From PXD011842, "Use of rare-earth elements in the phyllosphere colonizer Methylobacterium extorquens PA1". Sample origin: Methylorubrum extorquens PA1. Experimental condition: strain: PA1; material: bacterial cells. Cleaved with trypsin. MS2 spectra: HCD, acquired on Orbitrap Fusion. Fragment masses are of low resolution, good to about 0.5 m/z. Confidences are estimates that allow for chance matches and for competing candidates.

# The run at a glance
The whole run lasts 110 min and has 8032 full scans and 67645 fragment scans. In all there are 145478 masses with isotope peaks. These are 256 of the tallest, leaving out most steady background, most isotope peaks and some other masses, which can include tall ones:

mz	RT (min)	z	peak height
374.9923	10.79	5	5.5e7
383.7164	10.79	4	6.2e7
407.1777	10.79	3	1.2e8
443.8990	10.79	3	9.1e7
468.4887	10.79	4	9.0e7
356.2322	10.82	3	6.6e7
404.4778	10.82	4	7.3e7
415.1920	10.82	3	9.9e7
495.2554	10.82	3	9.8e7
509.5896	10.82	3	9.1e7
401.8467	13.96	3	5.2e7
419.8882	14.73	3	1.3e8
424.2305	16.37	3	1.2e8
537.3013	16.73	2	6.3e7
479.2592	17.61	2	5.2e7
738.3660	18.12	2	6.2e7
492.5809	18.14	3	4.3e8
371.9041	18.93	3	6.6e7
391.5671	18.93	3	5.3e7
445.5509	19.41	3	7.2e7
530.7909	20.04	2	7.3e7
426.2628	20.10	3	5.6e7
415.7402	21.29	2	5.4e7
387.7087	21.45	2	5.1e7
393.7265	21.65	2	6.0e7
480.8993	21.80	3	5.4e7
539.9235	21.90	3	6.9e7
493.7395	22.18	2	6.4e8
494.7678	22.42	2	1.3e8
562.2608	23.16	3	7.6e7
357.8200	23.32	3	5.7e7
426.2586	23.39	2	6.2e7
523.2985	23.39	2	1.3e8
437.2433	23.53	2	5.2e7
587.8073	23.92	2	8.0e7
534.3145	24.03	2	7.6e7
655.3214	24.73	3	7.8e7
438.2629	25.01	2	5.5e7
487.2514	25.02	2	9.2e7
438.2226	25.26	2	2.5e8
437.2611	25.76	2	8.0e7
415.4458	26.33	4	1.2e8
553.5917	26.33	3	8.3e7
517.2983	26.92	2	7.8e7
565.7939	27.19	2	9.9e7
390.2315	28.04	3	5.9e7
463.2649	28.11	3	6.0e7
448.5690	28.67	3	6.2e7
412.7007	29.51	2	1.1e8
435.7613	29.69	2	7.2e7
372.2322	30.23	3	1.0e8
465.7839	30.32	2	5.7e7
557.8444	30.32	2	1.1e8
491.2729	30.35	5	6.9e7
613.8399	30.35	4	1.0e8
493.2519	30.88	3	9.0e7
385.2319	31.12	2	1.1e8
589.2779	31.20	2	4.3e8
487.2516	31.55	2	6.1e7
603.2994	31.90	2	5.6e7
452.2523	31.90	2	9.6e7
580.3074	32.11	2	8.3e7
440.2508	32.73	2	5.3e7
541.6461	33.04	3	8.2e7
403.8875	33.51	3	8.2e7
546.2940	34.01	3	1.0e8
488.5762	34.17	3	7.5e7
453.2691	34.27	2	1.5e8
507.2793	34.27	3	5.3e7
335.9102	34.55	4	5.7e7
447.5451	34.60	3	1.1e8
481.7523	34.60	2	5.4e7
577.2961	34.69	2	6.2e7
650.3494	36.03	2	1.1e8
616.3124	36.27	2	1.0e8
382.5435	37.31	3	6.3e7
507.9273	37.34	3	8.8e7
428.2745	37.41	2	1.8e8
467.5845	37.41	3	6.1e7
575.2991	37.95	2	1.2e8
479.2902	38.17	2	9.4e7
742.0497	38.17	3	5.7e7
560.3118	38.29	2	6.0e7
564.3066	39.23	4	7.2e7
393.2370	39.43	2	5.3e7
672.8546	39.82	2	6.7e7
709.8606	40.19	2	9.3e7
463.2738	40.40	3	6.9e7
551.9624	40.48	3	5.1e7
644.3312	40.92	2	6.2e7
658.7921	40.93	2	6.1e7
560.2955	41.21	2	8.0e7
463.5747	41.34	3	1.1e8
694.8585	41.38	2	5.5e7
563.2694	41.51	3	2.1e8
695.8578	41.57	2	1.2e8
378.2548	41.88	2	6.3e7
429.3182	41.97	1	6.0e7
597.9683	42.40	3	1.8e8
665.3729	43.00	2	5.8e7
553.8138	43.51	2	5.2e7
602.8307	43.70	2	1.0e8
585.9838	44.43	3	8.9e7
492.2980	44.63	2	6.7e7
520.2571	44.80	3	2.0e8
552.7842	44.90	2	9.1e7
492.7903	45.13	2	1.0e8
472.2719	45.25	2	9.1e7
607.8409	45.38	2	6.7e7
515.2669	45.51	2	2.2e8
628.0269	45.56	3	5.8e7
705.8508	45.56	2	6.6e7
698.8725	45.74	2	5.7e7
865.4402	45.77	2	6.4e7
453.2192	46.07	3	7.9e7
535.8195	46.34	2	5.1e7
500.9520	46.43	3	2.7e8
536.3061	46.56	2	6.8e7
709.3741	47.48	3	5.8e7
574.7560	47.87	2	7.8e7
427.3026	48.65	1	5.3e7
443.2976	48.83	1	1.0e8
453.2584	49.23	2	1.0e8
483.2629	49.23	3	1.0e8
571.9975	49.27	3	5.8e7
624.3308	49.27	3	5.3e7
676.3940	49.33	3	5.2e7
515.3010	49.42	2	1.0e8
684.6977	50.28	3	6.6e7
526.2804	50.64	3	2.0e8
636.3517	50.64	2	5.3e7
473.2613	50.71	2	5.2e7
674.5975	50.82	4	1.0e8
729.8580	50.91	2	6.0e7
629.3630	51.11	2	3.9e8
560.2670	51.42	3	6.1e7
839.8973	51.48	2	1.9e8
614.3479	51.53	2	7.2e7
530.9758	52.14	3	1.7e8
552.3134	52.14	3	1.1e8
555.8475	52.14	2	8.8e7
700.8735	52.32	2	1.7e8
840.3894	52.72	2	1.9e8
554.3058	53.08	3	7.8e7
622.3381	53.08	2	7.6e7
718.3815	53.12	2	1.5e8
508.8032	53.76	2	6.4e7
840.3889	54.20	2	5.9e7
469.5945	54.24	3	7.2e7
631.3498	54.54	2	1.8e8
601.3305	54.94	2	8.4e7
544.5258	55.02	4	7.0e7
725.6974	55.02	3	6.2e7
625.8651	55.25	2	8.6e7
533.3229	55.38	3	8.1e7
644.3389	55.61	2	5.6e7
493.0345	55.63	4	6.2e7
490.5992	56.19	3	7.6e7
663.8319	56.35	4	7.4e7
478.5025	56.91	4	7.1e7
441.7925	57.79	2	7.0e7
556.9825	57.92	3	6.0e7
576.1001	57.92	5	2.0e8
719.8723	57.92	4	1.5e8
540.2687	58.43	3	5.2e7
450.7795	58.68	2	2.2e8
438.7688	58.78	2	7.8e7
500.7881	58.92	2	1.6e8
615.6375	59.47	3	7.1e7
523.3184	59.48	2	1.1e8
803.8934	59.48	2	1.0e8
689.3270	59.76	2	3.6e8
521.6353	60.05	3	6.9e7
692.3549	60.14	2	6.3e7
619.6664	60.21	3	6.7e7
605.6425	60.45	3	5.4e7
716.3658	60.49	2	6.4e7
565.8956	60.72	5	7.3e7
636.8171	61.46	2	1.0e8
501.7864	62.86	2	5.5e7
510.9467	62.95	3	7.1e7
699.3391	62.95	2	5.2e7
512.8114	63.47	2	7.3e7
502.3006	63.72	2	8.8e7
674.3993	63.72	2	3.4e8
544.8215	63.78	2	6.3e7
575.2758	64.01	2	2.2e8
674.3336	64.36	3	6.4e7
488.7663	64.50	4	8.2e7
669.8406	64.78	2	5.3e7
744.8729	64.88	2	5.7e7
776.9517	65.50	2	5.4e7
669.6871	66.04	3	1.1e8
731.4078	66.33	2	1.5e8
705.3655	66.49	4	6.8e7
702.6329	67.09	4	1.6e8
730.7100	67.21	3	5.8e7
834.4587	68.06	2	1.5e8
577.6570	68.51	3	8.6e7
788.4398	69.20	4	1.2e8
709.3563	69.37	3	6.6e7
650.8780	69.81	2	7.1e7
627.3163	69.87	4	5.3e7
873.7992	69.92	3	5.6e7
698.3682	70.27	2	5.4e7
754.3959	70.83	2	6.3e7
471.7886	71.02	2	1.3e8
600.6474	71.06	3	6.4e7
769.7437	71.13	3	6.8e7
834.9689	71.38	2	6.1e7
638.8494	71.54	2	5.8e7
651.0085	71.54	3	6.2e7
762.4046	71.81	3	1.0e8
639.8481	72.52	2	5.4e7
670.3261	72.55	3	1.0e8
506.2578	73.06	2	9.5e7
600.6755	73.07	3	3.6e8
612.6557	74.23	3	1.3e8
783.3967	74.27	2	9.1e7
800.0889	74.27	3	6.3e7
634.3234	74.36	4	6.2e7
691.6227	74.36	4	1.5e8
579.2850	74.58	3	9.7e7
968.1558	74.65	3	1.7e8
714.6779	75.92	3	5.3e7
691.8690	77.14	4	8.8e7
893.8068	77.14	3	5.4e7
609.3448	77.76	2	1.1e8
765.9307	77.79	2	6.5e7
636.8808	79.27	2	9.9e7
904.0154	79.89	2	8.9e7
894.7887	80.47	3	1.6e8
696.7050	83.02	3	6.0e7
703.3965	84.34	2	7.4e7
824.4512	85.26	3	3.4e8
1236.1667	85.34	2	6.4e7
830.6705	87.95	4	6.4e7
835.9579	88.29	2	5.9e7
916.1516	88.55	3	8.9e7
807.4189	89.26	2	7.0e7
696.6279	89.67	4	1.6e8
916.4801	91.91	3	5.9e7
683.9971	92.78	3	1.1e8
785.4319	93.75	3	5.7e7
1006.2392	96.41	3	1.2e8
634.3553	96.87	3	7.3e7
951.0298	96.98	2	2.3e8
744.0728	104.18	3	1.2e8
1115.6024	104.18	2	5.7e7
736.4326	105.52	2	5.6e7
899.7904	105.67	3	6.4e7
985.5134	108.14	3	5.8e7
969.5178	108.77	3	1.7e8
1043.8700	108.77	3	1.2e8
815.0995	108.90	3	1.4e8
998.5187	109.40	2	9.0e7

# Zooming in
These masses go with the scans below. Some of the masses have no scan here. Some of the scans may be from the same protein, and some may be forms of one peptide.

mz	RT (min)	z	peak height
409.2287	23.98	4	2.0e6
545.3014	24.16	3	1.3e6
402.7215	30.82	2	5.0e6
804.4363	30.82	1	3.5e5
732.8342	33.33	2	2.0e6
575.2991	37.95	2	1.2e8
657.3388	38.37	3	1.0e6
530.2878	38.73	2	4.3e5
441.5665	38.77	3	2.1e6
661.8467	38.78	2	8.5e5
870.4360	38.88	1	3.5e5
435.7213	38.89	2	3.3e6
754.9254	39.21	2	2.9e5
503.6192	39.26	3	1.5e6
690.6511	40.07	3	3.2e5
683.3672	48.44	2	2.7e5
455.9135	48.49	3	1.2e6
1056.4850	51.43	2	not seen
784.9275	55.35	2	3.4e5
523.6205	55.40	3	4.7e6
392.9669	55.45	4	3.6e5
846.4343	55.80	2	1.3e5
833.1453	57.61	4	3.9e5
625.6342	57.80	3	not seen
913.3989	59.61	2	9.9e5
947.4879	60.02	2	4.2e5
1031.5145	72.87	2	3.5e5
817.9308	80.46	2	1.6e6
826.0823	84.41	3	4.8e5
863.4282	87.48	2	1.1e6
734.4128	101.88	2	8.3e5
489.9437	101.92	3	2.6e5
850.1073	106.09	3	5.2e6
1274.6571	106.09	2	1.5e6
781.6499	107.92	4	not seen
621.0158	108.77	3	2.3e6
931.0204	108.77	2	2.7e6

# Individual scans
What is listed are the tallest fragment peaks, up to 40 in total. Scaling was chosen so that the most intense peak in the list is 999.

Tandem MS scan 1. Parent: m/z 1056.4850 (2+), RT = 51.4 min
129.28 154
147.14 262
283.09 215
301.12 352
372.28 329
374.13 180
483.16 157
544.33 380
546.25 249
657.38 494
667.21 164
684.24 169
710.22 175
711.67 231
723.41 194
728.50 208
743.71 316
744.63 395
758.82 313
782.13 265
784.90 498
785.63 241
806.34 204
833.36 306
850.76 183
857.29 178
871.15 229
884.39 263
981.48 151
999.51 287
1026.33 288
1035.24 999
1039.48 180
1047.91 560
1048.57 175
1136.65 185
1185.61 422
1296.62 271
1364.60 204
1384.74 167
Candidate: [Carbamyl]-GSLAGDLAAQGEHNSDGDVQK
Confidence: 85%
What each peak is:
  1047.91 parent-H2O^2
  784.90 y15^2
  657.38 b7
  1185.61 y11
  544.33 b6
  301.12 b3
  372.28 b4
  999.51 y9
  1296.62 y12-NH3
  147.14 y1
  546.25 y5
  871.15 y17^2
  283.09 b3-H2O
  728.50 b8 or y14^2
  1364.60 b14
  1384.74 y13
  981.48 y9-H2O

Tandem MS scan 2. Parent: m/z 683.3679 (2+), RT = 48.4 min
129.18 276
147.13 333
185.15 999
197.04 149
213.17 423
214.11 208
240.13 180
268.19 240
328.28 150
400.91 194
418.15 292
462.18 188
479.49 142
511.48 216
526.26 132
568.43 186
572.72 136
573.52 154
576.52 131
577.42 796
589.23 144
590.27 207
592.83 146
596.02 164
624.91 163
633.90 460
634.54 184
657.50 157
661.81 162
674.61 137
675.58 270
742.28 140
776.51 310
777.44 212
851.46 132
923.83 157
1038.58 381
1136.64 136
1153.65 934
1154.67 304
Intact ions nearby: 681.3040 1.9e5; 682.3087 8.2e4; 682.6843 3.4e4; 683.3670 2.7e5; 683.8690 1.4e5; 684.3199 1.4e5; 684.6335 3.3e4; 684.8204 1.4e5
Candidate: VLDDFTKETGIK
Confidence: 99%
What each peak is:
  185.15 a2
  1153.65 y10
  577.42 y10^2
  633.90 y11^2
  213.17 b2
  1038.58 y9
  147.13 y1
  776.51 y7
  1154.67 y10 isotope
  418.15 y4
  129.18 y1-H2O
  590.27 b5
  568.43 y10-H2O^2
  624.91 y11-H2O^2
  657.50 y6-H2O
  328.28 b3
  674.61 parent-H2O^2
  1136.64 y10-NH3

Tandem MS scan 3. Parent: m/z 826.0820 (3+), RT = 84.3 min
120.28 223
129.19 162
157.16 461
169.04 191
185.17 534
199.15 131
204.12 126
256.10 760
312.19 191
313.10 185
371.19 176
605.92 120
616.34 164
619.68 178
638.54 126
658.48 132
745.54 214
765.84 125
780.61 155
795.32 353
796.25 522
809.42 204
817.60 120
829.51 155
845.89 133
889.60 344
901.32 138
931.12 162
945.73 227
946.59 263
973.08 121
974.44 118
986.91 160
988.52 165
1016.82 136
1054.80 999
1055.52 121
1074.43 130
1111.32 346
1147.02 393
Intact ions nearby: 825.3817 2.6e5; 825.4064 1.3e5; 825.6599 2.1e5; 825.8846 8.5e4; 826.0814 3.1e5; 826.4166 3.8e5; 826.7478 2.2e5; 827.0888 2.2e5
Candidate: ALALGC[Carbamidomethyl]LDEMKAEETVEIDLAGK
Confidence: 90%
What each peak is:
  1054.80 y19^2
  256.10 b3
  185.17 b2
  157.16 a2
  1147.02 y21^2
  1111.32 y20^2
  889.60 y16^2
  945.73 y9
  745.54 y7
  371.19 y4-NH3
  616.34 y6
  931.12 b17^2
  1074.43 b10 or y10
  204.12 y2

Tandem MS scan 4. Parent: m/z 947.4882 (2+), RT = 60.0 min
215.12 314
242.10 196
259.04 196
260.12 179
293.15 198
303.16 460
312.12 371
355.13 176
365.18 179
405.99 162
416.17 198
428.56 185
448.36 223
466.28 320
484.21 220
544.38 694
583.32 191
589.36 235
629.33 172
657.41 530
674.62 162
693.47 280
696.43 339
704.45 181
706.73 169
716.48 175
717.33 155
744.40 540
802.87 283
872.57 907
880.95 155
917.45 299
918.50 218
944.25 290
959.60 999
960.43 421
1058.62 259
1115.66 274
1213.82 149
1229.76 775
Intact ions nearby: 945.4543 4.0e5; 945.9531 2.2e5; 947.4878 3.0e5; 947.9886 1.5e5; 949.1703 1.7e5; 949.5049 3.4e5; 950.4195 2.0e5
Candidate: ELSATYGNVSGASIGAIQR
Confidence: 99%
What each peak is:
  959.60 y10
  872.57 y9
  1229.76 y13
  544.38 y5
  744.40 y7
  657.41 y6
  303.16 y2
  960.43 y10 isotope
  312.12 b3-H2O
  215.12 a2
  917.45 b9-H2O
  1058.62 y11
  484.21 b5-H2O
  416.17 y3
  704.45 b7-H2O

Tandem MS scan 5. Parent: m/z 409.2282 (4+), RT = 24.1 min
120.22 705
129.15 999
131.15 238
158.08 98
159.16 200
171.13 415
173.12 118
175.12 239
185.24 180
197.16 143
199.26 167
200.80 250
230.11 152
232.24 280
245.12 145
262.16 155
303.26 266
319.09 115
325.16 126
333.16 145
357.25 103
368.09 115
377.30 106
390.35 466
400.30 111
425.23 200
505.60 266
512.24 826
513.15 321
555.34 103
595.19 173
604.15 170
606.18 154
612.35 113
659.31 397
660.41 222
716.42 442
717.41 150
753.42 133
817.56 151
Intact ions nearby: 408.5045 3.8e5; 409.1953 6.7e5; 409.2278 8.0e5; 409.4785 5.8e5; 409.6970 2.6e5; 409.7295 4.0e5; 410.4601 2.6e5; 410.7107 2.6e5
Candidate: VVTKPVKEFTDSAGR
Confidence: 99%
What each peak is:
  120.22 imm F
  390.35 y4
  171.13 a2
  232.24 y2
  303.26 y3
  175.12 y1
  604.15 y11^2
  199.26 b2
  606.18 y6
  753.42 y7
  555.34 y10^2

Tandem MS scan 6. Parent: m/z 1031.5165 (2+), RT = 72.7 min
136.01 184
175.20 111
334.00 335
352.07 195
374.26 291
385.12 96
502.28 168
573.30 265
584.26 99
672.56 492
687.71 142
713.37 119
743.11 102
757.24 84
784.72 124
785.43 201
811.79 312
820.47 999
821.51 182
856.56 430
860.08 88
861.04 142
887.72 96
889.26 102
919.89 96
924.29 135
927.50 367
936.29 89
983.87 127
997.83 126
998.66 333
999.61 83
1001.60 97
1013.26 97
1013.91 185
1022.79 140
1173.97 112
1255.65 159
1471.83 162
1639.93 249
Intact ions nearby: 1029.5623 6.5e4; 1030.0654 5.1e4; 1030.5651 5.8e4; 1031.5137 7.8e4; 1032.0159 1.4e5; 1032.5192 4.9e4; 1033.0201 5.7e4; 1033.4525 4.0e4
Candidate: TSYAPASEQEAAAIVAQAAGR
Confidence: 99%
What each peak is:
  820.47 y17^2
  672.56 y7
  856.56 y9
  927.50 y10
  334.00 b3-H2O
  998.66 y11
  811.79 y17-H2O^2
  374.26 y4
  573.30 y6 or b6-H2O
  1639.93 y17
  785.43 y8
  352.07 b3
  136.01 imm Y
  502.28 y5 or b5-H2O
  1471.83 y15
  1255.65 y13
  1022.79 parent-H2O^2
  175.20 y1
  999.61 y11 isotope

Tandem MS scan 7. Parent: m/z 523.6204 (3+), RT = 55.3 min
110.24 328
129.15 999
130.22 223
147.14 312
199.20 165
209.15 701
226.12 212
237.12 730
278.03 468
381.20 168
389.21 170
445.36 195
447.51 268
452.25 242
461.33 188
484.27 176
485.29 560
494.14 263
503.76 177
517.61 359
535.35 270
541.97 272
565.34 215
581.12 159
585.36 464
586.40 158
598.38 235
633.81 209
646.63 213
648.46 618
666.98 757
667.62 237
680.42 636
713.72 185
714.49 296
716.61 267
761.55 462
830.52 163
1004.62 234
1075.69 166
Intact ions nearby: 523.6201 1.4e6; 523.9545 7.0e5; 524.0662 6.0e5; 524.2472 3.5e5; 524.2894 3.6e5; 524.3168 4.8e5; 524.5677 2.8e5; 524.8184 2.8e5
Candidate: HVGSIADKIIQEMK
Confidence: 99%
What each peak is:
  129.15 y1-H2O
  666.98 y12^2
  237.12 b2
  209.15 a2
  680.42 b7
  648.46 y5
  278.03 y2
  761.55 y6
  110.24 imm H
  147.14 y1
  535.35 y4
  716.61 y13^2
  494.14 b5 or y8-H2O^2
  452.25 b9-H2O^2
  1004.62 y8
  565.34 b6
  646.63 b12^2
  445.36 y7^2
  461.33 b9^2
  389.21 y3-H2O
  381.20 b4
  1075.69 y9

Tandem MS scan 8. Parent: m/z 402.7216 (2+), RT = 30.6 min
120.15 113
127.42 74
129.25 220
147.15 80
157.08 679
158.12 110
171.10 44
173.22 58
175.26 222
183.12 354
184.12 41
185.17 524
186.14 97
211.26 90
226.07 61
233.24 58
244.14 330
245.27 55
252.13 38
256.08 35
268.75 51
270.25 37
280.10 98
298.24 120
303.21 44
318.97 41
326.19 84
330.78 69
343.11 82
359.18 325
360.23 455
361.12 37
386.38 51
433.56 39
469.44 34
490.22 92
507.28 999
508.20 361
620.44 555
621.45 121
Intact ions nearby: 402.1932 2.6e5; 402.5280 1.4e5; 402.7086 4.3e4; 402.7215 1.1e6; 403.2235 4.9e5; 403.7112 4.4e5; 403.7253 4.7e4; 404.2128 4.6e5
Candidate: SPLFGQR
Confidence: 99%
What each peak is:
  507.28 y4
  157.08 a2 or y1-H2O
  620.44 y5
  185.17 b2
  360.23 y3
  508.20 y4 isotope
  359.18 y6^2
  175.26 y1
  621.45 y5 isotope
  298.24 b3
  120.15 imm F
  280.10 b3-H2O
  490.22 y4-NH3
  303.21 y2
  361.12 y3 isotope
  270.25 a3

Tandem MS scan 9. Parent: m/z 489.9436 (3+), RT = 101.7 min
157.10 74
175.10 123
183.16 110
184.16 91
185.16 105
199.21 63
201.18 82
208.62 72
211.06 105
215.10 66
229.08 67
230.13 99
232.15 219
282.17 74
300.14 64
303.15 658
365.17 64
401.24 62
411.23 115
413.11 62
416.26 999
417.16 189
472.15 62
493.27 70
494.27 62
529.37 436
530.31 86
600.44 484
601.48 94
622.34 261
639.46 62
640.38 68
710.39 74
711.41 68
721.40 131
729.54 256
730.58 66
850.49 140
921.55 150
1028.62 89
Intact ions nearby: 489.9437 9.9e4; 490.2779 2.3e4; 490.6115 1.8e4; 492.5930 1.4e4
Candidate: AGTPLAEVEALLAGR
Confidence: 99%
What each peak is:
  416.26 y4
  303.15 y3
  600.44 y6
  529.37 y5
  622.34 b7-H2O
  729.54 y7
  232.15 y2
  417.16 y4 isotope
  921.55 b10-H2O
  850.49 b9-H2O
  721.40 b8-H2O
  175.10 y1
  230.13 b3
  601.48 y6 isotope
  1028.62 y10
  530.31 y5 isotope
  157.10 y1-H2O
  208.62 y4^2
  493.27 b6-H2O
  640.38 b7
  215.10 y2-NH3
  730.58 y7 isotope
  365.17 y7^2

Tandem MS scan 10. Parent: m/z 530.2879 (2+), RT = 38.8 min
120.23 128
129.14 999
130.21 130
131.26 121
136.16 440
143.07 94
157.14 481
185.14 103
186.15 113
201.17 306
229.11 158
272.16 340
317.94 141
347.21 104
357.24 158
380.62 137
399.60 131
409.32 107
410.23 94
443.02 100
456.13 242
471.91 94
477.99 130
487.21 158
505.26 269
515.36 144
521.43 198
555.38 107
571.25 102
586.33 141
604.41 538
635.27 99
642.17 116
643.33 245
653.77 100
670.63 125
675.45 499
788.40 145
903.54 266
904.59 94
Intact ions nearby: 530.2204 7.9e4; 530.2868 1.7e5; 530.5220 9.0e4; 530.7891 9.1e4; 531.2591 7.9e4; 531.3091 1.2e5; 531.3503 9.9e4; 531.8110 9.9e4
Candidate: GVDLAVEAGTK
Confidence: 99%
What each peak is:
  129.14 a2
  604.41 y6
  675.45 y7
  157.14 b2
  272.16 b3
  505.26 y5
  903.54 y9
  456.13 b5
  521.43 parent-H2O^2
  357.24 a4
  788.40 y8
  586.33 y6-H2O
  555.38 b6
  904.59 y9 isotope

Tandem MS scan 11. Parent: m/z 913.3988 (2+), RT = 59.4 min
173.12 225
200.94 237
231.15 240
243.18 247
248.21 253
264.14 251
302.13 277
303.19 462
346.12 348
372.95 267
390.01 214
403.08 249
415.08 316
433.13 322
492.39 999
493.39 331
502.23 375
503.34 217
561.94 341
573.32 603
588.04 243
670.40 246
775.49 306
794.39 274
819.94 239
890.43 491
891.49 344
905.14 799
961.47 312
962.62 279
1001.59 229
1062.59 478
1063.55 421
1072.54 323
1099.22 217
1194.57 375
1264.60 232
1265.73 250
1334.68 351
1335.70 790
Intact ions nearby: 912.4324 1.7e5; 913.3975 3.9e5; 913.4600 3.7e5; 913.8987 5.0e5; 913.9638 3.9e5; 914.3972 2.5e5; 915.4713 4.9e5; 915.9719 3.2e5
Candidate: TAEMEAMTADMAAAQAGR
Confidence: 99%
What each peak is:
  573.32 y6
  890.43 y9
  1062.59 y11
  303.19 y3
  502.23 y5
  891.49 y9 isotope
  433.13 b4
  415.08 b4-H2O
  961.47 y10
  775.49 y8
  302.13 b3
  1264.60 y13
  173.12 b2

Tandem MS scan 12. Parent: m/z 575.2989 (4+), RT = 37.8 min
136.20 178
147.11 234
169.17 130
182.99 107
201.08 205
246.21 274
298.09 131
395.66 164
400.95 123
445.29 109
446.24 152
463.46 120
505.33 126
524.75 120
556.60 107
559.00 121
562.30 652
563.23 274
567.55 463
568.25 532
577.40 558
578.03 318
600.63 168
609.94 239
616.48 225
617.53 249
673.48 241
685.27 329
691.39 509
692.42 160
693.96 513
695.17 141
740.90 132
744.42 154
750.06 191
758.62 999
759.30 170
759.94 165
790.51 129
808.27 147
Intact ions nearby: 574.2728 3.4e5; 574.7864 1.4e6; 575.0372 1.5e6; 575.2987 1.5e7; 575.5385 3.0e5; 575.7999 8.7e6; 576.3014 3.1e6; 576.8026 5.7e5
Candidate: ALEEAPVAQVASEEAEDVVTLK
Confidence: 60%
What each peak is:
  147.11 y1
  759.30 y14^2

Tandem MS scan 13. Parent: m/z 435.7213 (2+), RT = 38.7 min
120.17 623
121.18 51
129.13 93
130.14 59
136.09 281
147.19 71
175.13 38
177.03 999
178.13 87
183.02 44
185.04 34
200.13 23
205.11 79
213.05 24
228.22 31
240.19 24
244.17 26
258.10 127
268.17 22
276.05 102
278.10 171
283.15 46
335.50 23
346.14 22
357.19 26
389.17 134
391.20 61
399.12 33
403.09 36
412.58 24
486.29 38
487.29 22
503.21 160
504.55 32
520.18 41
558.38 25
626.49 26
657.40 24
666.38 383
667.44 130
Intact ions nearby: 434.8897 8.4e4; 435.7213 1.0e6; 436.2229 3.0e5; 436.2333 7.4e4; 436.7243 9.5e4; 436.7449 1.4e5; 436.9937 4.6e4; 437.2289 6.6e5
Candidate: GFYNLEK
Confidence: 90%
What each peak is:
  177.03 a2
  120.17 imm F
  666.38 y5
  136.09 imm Y
  503.21 y4
  389.17 y3
  667.44 y5 isotope
  258.10 y2-H2O
  276.05 y2
  129.13 y1-H2O
  205.11 b2
  147.19 y1
  486.29 y4-NH3

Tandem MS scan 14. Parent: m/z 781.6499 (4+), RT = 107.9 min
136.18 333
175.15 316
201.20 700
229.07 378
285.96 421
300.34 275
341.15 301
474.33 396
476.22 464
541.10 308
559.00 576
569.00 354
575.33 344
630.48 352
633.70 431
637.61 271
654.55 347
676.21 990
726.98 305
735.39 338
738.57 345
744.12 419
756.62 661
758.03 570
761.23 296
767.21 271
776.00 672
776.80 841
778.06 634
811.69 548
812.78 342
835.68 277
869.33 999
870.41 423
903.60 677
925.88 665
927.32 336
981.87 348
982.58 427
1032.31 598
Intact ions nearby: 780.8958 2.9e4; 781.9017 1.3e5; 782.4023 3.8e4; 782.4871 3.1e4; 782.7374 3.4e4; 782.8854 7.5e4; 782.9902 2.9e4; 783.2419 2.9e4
Candidate: VEGM[Oxidation]PAC[Carbamidomethyl]DWVLIDAGDILVHIFRPEVR
Confidence: 90%
What each peak is:
  869.33 y15^2
  201.20 a2
  776.00 y13^2
  925.88 y16^2
  811.69 y14^2
  285.96 b3
  229.07 b2
  981.87 y17^2
  175.15 y1
  761.23 b7
  767.21 y13-H2O^2
  637.61 b11^2

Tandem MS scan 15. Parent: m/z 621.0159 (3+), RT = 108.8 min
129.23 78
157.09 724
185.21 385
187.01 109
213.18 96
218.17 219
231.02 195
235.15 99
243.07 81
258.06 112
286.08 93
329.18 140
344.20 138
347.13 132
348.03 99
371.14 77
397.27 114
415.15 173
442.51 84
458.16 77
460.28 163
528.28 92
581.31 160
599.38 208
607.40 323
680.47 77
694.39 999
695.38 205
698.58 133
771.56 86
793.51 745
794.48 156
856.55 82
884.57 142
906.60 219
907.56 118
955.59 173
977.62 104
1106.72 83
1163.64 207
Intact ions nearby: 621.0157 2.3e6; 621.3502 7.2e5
Candidate: AITELAVGEALVSFLEAK
Confidence: 99%
What each peak is:
  694.39 y6
  793.51 y7
  157.09 a2
  185.21 b2
  607.40 y5
  218.17 y2
  906.60 y8
  599.38 b6
  1163.64 y11
  695.38 y6 isotope
  415.15 b4
  955.59 b10
  460.28 y4
  581.31 b6-H2O
  794.48 y7 isotope
  884.57 b9
  329.18 y3-H2O
  698.58 b7
  347.13 y3
  907.56 y8 isotope
  397.27 b4-H2O or y7^2
  977.62 y9
  286.08 b3
  528.28 b5
  1106.72 y10
  129.23 y1-H2O
  680.47 b7-H2O

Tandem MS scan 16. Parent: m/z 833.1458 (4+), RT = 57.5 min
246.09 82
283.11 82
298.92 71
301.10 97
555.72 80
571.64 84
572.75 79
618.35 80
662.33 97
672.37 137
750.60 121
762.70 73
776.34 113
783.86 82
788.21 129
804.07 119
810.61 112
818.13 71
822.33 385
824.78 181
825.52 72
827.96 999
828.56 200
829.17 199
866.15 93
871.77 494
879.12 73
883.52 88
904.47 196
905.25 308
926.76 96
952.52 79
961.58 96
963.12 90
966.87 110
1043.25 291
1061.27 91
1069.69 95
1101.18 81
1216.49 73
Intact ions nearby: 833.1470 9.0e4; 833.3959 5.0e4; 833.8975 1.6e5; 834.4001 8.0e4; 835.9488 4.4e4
Candidate: no reliable match

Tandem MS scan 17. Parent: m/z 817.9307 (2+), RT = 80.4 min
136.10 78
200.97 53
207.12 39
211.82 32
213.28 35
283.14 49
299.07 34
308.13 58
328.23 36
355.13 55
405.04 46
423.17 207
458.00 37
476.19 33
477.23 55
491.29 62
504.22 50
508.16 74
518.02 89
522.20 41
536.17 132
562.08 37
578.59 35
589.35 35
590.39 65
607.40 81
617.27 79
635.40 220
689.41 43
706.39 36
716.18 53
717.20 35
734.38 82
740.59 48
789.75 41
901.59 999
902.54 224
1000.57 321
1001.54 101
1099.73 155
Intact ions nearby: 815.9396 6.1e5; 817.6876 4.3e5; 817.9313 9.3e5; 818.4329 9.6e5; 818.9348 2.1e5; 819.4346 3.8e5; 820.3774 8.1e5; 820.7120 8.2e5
Candidate: SGYDIVVPSGPFLQR
Confidence: 90%
What each peak is:
  901.59 y8
  1000.57 y9
  902.54 y8 isotope
  635.40 b6
  423.17 b4
  1099.73 y10
  536.17 b5
  1001.54 y9 isotope
  734.38 b7
  617.27 b6-H2O
  136.10 imm Y
  508.16 a5
  308.13 b3
  405.04 b4-H2O
  706.39 a7

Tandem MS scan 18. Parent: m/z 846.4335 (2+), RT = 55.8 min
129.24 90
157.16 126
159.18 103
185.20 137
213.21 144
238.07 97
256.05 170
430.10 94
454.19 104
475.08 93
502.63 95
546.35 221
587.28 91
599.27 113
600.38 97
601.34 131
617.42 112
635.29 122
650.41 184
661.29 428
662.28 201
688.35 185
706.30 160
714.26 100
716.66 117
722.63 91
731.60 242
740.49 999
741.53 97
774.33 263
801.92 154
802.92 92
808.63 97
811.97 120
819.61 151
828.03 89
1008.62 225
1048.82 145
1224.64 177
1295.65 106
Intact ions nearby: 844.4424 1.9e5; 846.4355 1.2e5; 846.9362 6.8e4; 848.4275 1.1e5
Candidate: IVPSASEYAIN[Deamidated]ASNVR
Confidence: 98%
What each peak is:
  740.49 y14^2
  661.29 y6
  774.33 y7
  1008.62 y9
  546.35 y5
  662.28 y6 isotope
  1224.64 y11
  213.21 b2
  185.20 a2
  157.16 y1-H2O
  1295.65 y12

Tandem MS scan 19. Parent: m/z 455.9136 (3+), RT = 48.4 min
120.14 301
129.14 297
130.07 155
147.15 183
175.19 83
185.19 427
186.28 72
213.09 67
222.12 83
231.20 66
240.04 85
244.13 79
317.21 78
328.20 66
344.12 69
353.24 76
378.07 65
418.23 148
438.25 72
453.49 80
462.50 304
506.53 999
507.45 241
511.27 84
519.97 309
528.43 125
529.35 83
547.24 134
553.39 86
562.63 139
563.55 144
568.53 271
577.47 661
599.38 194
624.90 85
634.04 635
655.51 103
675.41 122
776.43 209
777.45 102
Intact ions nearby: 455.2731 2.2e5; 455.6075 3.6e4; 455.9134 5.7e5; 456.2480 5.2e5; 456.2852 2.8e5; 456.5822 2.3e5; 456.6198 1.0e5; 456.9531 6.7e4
Same neutral mass as scan 2, at another charge and at about the same time. Shared peaks include scan 2's b2, b3, y1, y4, y7, y10^2 and y11^2.
Candidate: VLDDFTKETGIK
Confidence: 99%
What each peak is:
  577.47 y10^2
  634.04 y11^2
  185.19 a2
  519.97 y9^2
  462.50 y8^2
  120.14 imm F
  129.14 y1-H2O
  776.43 y7
  147.15 y1
  418.23 y4
  547.24 y5
  675.41 y6
  777.45 y7 isotope
  624.90 y11-H2O^2
  511.27 y9-NH3^2 or y9-H2O^2
  222.12 b4^2
  317.21 y3
  213.09 b2
  328.20 b3

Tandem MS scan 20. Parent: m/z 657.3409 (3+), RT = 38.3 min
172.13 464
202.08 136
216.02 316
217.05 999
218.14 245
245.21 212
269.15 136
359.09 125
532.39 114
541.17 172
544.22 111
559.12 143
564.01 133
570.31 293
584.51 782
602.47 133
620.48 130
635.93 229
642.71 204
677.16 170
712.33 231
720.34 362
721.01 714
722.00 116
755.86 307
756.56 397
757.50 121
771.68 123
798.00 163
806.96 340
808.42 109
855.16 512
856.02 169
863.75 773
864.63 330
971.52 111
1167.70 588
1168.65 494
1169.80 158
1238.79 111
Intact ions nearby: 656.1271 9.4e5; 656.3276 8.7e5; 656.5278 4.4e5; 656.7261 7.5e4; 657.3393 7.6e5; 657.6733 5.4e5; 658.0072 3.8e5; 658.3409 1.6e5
Candidate: MLNTASNAPVAEERPLEK
Confidence: 99%
What each peak is:
  217.05 a2
  584.51 y10^2
  863.75 y16^2
  1167.70 y10
  1168.65 y10 isotope
  720.34 y13^2
  755.86 y14^2
  245.21 b2
  677.16 y12^2
  359.09 b3
  771.68 y6
  971.52 y8
  1238.79 y11

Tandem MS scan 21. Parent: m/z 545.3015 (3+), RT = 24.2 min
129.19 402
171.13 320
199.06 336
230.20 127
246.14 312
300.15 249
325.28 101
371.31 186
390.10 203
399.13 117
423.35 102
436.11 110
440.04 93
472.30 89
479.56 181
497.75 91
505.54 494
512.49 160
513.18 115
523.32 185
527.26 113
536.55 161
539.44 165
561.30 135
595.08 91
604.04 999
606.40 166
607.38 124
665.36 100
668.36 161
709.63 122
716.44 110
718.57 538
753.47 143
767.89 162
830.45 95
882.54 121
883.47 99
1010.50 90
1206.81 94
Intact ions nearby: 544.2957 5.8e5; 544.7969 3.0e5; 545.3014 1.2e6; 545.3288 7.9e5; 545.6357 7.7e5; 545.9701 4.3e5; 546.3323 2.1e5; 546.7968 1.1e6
Same neutral mass as scan 5, at another charge and at about the same time. The peaks in common include scan 5's b2, y4, y6, y7 and y11^2.
Candidate: VVTKPVKEFTDSAGR
Confidence: 99%
What each peak is:
  604.04 y11^2
  718.57 y13^2
  505.54 y5
  199.06 b2
  171.13 a2
  300.15 b3
  390.10 y4
  479.56 y13^3
  606.40 y6
  539.44 parent-H2O^3
  767.89 y14^2
  668.36 y12^2
  512.49 y14^3
  753.47 y7
  709.63 y13-H2O^2
  882.54 y8
  1206.81 y11
  595.08 y11-H2O^2
  1010.50 y9

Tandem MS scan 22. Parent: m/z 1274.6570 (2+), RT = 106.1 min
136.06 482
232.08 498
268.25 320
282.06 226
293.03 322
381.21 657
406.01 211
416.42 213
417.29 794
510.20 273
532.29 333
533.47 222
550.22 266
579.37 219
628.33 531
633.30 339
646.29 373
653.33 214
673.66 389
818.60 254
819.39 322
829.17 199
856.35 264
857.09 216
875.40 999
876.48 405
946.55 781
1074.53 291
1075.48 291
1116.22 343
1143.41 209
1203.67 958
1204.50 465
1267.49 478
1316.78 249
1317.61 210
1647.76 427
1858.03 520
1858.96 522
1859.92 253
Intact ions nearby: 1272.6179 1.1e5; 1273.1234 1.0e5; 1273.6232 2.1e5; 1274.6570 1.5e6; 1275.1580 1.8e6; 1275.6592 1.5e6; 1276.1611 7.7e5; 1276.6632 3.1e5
Candidate: LLYETAPIAFLIEQAGGGATDGQGR
Confidence: 99%
What each peak is:
  875.40 y10
  1203.67 y13
  417.29 y4
  946.55 y11
  1858.96 y19 isotope
  1858.03 y19
  232.08 y2
  136.06 imm Y
  1204.50 y13 isotope
  1647.76 y17
  876.48 y10 isotope
  633.30 y6
  532.29 y5
  1074.53 y12
  818.60 y9
  1316.78 y14
  1317.61 y14 isotope

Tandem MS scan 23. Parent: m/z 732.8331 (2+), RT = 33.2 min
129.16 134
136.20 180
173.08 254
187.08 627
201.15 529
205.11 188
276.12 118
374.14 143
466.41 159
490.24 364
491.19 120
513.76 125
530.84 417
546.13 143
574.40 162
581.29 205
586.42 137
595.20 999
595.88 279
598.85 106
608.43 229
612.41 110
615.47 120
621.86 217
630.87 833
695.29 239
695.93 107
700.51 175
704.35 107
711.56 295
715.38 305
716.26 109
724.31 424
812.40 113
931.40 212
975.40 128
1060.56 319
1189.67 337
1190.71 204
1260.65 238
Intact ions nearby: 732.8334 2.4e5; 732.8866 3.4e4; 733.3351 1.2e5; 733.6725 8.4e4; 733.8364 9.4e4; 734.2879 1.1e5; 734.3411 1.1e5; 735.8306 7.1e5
Candidate: YGIRPGATDEEAEG
Confidence: 99%
What each peak is:
  595.20 b11^2
  630.87 b12^2
  187.08 y2-H2O
  724.31 parent-H2O^2
  530.84 b10^2
  490.24 b4
  1189.67 b11
  1060.56 b10
  715.38 b7
  695.29 b13^2
  1260.65 b12
  931.40 b9
  1190.71 b11 isotope
  205.11 y2
  466.41 b9^2
  975.40 y10
  491.19 b4 isotope
  276.12 y3
  716.26 b7 isotope

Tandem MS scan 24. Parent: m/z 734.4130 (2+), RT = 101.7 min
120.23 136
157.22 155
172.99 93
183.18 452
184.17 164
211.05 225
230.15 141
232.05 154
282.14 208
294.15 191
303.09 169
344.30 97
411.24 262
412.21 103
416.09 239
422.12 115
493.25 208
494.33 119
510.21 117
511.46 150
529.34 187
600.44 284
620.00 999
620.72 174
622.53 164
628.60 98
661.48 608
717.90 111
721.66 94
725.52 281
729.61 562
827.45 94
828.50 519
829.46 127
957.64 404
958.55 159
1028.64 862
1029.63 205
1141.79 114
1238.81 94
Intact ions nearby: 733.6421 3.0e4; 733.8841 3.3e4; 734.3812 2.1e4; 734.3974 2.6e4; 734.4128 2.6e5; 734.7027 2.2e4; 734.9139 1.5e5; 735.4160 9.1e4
The same neutral mass as scan 9, in a different charge state and at about the same time. Shared peaks include that scan's b3, y2, y3, y4, y5, y6, y7 and y10.
Candidate: AGTPLAEVEALLAGR
Confidence: 99%
What each peak is:
  620.00 y12^2
  1028.64 y10
  661.48 y13-H2O^2
  729.61 y7
  828.50 y8
  957.64 y9
  600.44 y6
  725.52 parent-H2O^2
  416.09 y4
  493.25 b6-H2O
  1029.63 y10 isotope
  529.34 y5
  303.09 y3
  958.55 y9 isotope
  157.22 y1-H2O
  232.05 y2
  511.46 b6 or y5-H2O
  230.15 b3
  829.46 y8 isotope
  422.12 b5-H2O
  1141.79 y11
  1238.81 y12

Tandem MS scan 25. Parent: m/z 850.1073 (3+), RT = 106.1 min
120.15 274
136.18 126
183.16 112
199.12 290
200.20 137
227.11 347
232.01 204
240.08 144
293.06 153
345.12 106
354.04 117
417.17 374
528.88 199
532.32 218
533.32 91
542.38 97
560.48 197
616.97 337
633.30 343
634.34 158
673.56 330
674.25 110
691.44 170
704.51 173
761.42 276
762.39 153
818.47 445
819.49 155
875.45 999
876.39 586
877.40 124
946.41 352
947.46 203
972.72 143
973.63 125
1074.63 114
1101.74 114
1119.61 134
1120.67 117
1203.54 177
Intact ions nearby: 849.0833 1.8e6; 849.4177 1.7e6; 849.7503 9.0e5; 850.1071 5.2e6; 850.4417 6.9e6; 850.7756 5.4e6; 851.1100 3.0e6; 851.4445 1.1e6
The same neutral mass as scan 22, at another charge and at about the same time. Shared peaks include scan 22's y4, y5, y6, y9, y10, y11, y12 and y13.
Candidate: LLYETAPIAFLIEQAGGGATDGQGR
Confidence: 99%
What each peak is:
  875.45 y10
  876.39 y10 isotope
  818.47 y9
  417.17 y4
  946.41 y11
  227.11 b2
  633.30 y6
  616.97 b11^2
  673.56 b12^2
  199.12 a2
  761.42 y8
  120.15 imm F
  532.32 y5
  947.46 y11 isotope
  528.88 y12-H2O^2
  560.48 b10^2
  1203.54 y13
  691.44 b6
  634.34 y6 isotope
  819.49 y9 isotope
  762.39 y8 isotope
  972.72 b9
  1119.61 b10
  136.18 imm Y
  1120.67 b10 isotope
  1074.63 y12
  533.32 y5 isotope

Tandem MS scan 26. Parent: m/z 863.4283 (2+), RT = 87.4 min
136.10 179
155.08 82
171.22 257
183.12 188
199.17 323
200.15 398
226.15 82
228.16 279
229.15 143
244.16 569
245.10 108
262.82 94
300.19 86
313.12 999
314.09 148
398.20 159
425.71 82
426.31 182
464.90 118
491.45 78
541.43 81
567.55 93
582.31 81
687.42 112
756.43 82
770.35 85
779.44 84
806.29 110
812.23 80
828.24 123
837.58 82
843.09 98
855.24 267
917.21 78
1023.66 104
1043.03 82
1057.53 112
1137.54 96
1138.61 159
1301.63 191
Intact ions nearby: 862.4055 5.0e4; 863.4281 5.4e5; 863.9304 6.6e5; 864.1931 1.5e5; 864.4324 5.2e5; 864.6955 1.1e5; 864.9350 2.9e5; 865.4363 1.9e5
Candidate: VVNIYNWSDYIDPK
Confidence: 99%
What each peak is:
  313.12 b3
  244.16 y2
  199.17 b2
  171.22 a2
  426.31 b4
  136.10 imm Y
  398.20 a4
  1023.66 y8
  1137.54 y9
  226.15 y2-H2O
  837.58 y7

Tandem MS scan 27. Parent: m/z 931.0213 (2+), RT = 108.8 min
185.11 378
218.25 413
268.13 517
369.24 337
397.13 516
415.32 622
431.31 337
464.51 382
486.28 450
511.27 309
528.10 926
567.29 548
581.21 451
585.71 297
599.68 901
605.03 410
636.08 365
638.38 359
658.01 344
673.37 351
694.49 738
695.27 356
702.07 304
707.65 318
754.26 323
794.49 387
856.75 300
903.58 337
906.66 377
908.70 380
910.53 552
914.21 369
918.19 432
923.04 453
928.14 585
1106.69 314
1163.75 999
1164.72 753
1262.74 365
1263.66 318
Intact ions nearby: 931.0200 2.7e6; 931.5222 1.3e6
The same neutral mass as scan 15, at another charge and at about the same time. The peaks in common include that scan's b2, b4, y2, y6, y8, y10 and y11.
Candidate: AITELAVGEALVSFLEAK
Confidence: 99%
What each peak is:
  1163.75 y11
  1164.72 y11 isotope
  694.49 y6
  415.32 b4
  218.25 y2
  185.11 b2
  906.66 y8
  1262.74 y12
  1263.66 y12 isotope
  1106.69 y10

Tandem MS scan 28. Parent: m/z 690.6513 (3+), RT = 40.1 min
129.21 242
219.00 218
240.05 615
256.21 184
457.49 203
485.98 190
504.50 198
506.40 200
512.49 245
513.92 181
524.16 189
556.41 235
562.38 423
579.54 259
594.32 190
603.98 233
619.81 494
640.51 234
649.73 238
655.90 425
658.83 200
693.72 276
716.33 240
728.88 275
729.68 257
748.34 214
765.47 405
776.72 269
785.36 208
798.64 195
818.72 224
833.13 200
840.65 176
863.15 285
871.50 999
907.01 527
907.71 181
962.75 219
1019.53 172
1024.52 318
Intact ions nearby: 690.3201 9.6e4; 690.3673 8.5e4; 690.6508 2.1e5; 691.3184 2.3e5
Candidate: GSLAGDLAAQGEHN[Deamidated]SDGDVQK
Confidence: 75%
Not ruled out: GSLAGDLAAQ[Deamidated]GEHNSDGDVQK, probability 5%; GSLAGDLAAQGEHNSDGDVQ[Deamidated]K, probability 5%
What each peak is for the leading candidate:
  871.50 y17^2
  240.05 b3-H2O
  907.01 y18^2
  562.38 y16^3
  693.72 y13^2
  728.88 y14^2
  556.41 y10-H2O^2 or y16-H2O^3
  962.75 b20^2
  748.34 y7
  785.36 y15^2
  524.16 y15^3

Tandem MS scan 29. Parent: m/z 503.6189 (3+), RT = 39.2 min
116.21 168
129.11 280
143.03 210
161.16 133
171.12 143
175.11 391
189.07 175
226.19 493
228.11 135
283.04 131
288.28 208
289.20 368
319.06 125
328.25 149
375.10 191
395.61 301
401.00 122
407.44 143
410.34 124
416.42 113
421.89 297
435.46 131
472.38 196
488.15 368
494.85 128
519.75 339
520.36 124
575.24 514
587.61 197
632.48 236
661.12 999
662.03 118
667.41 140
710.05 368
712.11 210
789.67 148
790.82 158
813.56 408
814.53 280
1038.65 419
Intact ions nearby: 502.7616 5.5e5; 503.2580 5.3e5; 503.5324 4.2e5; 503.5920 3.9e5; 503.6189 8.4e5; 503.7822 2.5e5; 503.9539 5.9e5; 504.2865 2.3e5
Candidate: STGPQPKPEVLSLR
Confidence: 99%
What each peak is:
  661.12 y12^2
  1038.65 y9
  813.56 y7
  175.11 y1
  488.15 y4
  519.75 y9^2
  632.48 y11^2
  288.28 y2
  587.61 y5
  375.10 y3
  189.07 b2
  171.12 b2-H2O
  407.44 y7^2
  228.11 b3-H2O
  161.16 a2

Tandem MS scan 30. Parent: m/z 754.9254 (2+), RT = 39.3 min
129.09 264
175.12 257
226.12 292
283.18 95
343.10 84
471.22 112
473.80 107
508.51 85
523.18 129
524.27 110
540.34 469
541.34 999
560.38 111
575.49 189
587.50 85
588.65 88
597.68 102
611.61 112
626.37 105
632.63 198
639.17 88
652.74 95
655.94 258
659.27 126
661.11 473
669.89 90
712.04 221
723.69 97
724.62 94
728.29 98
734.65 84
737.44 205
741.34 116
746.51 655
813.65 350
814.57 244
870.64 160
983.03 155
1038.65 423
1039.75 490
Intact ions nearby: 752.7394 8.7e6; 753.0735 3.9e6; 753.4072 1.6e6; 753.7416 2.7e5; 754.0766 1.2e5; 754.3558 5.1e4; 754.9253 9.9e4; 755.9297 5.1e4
Same neutral mass as scan 29, in a different charge state and at about the same time. The peaks in common include scan 29's y1, y5, y7, y9, y11^2 and y12^2.
Candidate: STGPQPKPEVLSLR
Confidence: 99%
What each peak is:
  661.11 y12^2
  540.34 a6
  1038.65 y9
  813.65 y7
  175.12 y1
  632.63 y11^2
  471.22 b5
  587.50 y5
  343.10 b4

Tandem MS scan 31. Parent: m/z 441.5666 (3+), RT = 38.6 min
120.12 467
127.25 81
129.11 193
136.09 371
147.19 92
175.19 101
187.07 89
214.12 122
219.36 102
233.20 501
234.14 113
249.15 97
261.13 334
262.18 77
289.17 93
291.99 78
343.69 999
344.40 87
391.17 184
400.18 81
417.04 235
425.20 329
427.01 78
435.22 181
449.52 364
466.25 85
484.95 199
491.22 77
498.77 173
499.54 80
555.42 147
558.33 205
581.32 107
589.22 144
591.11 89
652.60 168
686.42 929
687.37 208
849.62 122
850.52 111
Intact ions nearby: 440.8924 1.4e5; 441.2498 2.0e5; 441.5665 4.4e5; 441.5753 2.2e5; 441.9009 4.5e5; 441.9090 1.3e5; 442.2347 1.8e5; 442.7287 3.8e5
Candidate: GGVFLYPGDNRK
Confidence: 99%
What each peak is:
  343.69 y6^2
  686.42 y6
  120.12 imm F
  136.09 imm Y
  425.20 y7^2
  687.37 y6 isotope
  129.11 y1-H2O
  555.42 y9^2
  589.22 y5
  214.12 b3
  849.62 y7
  147.19 y1
  400.18 y3-NH3

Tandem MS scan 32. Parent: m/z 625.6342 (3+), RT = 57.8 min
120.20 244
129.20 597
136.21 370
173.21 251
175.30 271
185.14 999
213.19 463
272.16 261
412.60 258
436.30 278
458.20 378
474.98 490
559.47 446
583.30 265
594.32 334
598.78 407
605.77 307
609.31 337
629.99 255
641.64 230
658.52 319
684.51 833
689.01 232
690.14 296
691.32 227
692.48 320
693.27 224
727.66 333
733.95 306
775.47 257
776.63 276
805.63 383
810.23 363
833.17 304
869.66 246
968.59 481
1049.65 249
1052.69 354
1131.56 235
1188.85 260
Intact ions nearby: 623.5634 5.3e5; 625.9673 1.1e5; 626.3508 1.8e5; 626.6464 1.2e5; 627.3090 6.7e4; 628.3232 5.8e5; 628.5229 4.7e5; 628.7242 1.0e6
Candidate: HWDGPVKSYIEDC[Carbamidomethyl]LR
Confidence: 60%
What each peak is:
  968.59 y7
  805.63 y6
  136.21 imm Y
  1052.69 b9-H2O
  692.48 y5 or b6
  776.63 y13^2
  175.30 y1
  869.66 y14^2

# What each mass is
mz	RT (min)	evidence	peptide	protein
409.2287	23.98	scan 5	VVTKPVKEFTDSAGR	NYN domain-containing protein (A0A1S1P6F0)
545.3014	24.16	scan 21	VVTKPVKEFTDSAGR	NYN domain-containing protein (A0A1S1P6F0)
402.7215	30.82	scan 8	SPLFGQR	fbp
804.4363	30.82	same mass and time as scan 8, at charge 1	SPLFGQR	fbp
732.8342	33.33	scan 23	YGIRPGATDEEAEG	NYN domain-containing protein (A0A1S1P6F0)
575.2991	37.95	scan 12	ALEEAPVAQVASEEAEDVVTLK (uncertain)	fbp, if the peptide is right
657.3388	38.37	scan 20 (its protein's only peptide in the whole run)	MLNTASNAPVAEERPLEK	Helix-turn-helix transcriptional regulator (A0A1S1P423) (rests on one peptide)
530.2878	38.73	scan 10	GVDLAVEAGTK	metC
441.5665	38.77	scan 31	GGVFLYPGDNRK	fbp
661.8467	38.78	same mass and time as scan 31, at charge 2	GGVFLYPGDNRK	fbp
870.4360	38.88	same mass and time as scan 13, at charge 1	GFYNLEK	rsfS
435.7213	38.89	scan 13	GFYNLEK	rsfS
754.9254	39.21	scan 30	STGPQPKPEVLSLR	Putative ATPase (A0A2N9AK34)
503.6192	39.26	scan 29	STGPQPKPEVLSLR	Putative ATPase (A0A2N9AK34)
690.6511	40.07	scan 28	GSLAGDLAAQGEHN[Deamidated]SDGDVQK (site uncertain)	fbp
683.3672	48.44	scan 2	VLDDFTKETGIK	Putrescine-binding periplasmic protein (A0AAX3WF48)
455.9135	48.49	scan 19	VLDDFTKETGIK	Putrescine-binding periplasmic protein (A0AAX3WF48)
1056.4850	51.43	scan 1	[Carbamyl]-GSLAGDLAAQGEHNSDGDVQK	fbp
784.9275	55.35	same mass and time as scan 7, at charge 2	HVGSIADKIIQEMK	rsfS
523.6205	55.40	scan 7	HVGSIADKIIQEMK	rsfS
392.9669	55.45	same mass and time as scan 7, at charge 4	HVGSIADKIIQEMK	rsfS
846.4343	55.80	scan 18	IVPSASEYAIN[Deamidated]ASNVR	fbp
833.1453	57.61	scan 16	unassigned	-
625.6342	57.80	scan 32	HWDGPVKSYIEDC[Carbamidomethyl]LR (uncertain)	fbp, if the peptide is right
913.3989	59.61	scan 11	TAEMEAMTADMAAAQAGR	Putative peptidase (A0A1P8QWQ3)
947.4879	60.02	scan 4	ELSATYGNVSGASIGAIQR	Putative ATPase (A0A2N9AK34)
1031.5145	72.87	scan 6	TSYAPASEQEAAAIVAQAAGR	glcE
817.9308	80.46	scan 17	SGYDIVVPSGPFLQR	Putrescine-binding periplasmic protein (A0AAX3WF48)
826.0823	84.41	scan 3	ALALGC[Carbamidomethyl]LDEMKAEETVEIDLAGK	rsfS
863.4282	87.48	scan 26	VVNIYNWSDYIDPK	Putrescine-binding periplasmic protein (A0AAX3WF48)
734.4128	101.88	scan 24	AGTPLAEVEALLAGR	glcE
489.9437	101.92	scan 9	AGTPLAEVEALLAGR	glcE
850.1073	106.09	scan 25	LLYETAPIAFLIEQAGGGATDGQGR	fbp
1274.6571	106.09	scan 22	LLYETAPIAFLIEQAGGGATDGQGR	fbp
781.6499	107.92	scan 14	VEGM[Oxidation]PAC[Carbamidomethyl]DWVLIDAGDILVHIFRPEVR	rsfS
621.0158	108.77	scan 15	AITELAVGEALVSFLEAK	Putative ATPase (A0A2N9AK34)
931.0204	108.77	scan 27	AITELAVGEALVSFLEAK	Putative ATPase (A0A2N9AK34)

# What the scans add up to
- Scans 1, 8, 18, 22, 25, 28 and 31: 5 peptides of Fructose-1,6-bisphosphatase class 1 (fbp, A9W1C8, Methylorubrum extorquens). These scans cover residues 47-67, 194-209, 253-264, 273-297 and 337-343 of its 348 residues. Scans 12 and 32 may belong here too.
- Scans 2, 17, 19 and 26: 3 peptides of Putrescine-binding periplasmic protein (KEC54_22605, A0AAX3WF48, Methylorubrum extorquens). These scans cover residues 28-53 and 74-88 of its 366 residues.
- Scans 3, 7, 13 and 14: 4 peptides of Ribosomal silencing factor RsfS (rsfS, A0AAX3WRM9, Methylorubrum extorquens). These scans cover residues 20-42, 59-72 and 81-114 of its 128 residues.
- Scans 4, 15, 27, 29 and 30: 3 peptides of Putative ATPase (TK0001_0918, A0A2N9AK34, Methylorubrum extorquens). These scans cover residues 13-26, 172-190 and 357-374 of its 521 residues.
- Scans 5, 21 and 23: 2 peptides of NYN domain-containing protein (BK022_10455, A0A1S1P6F0, Methylorubrum extorquens). These scans cover residues 74-88 and 205-218 of its 218 residues.
- Scans 6, 9 and 24: 2 peptides of Glycolate oxidase subunit GlcE (glcE, A0AAX3WJ12, Methylorubrum extorquens). These scans cover residues 2-22 and 69-83 of its 396 residues.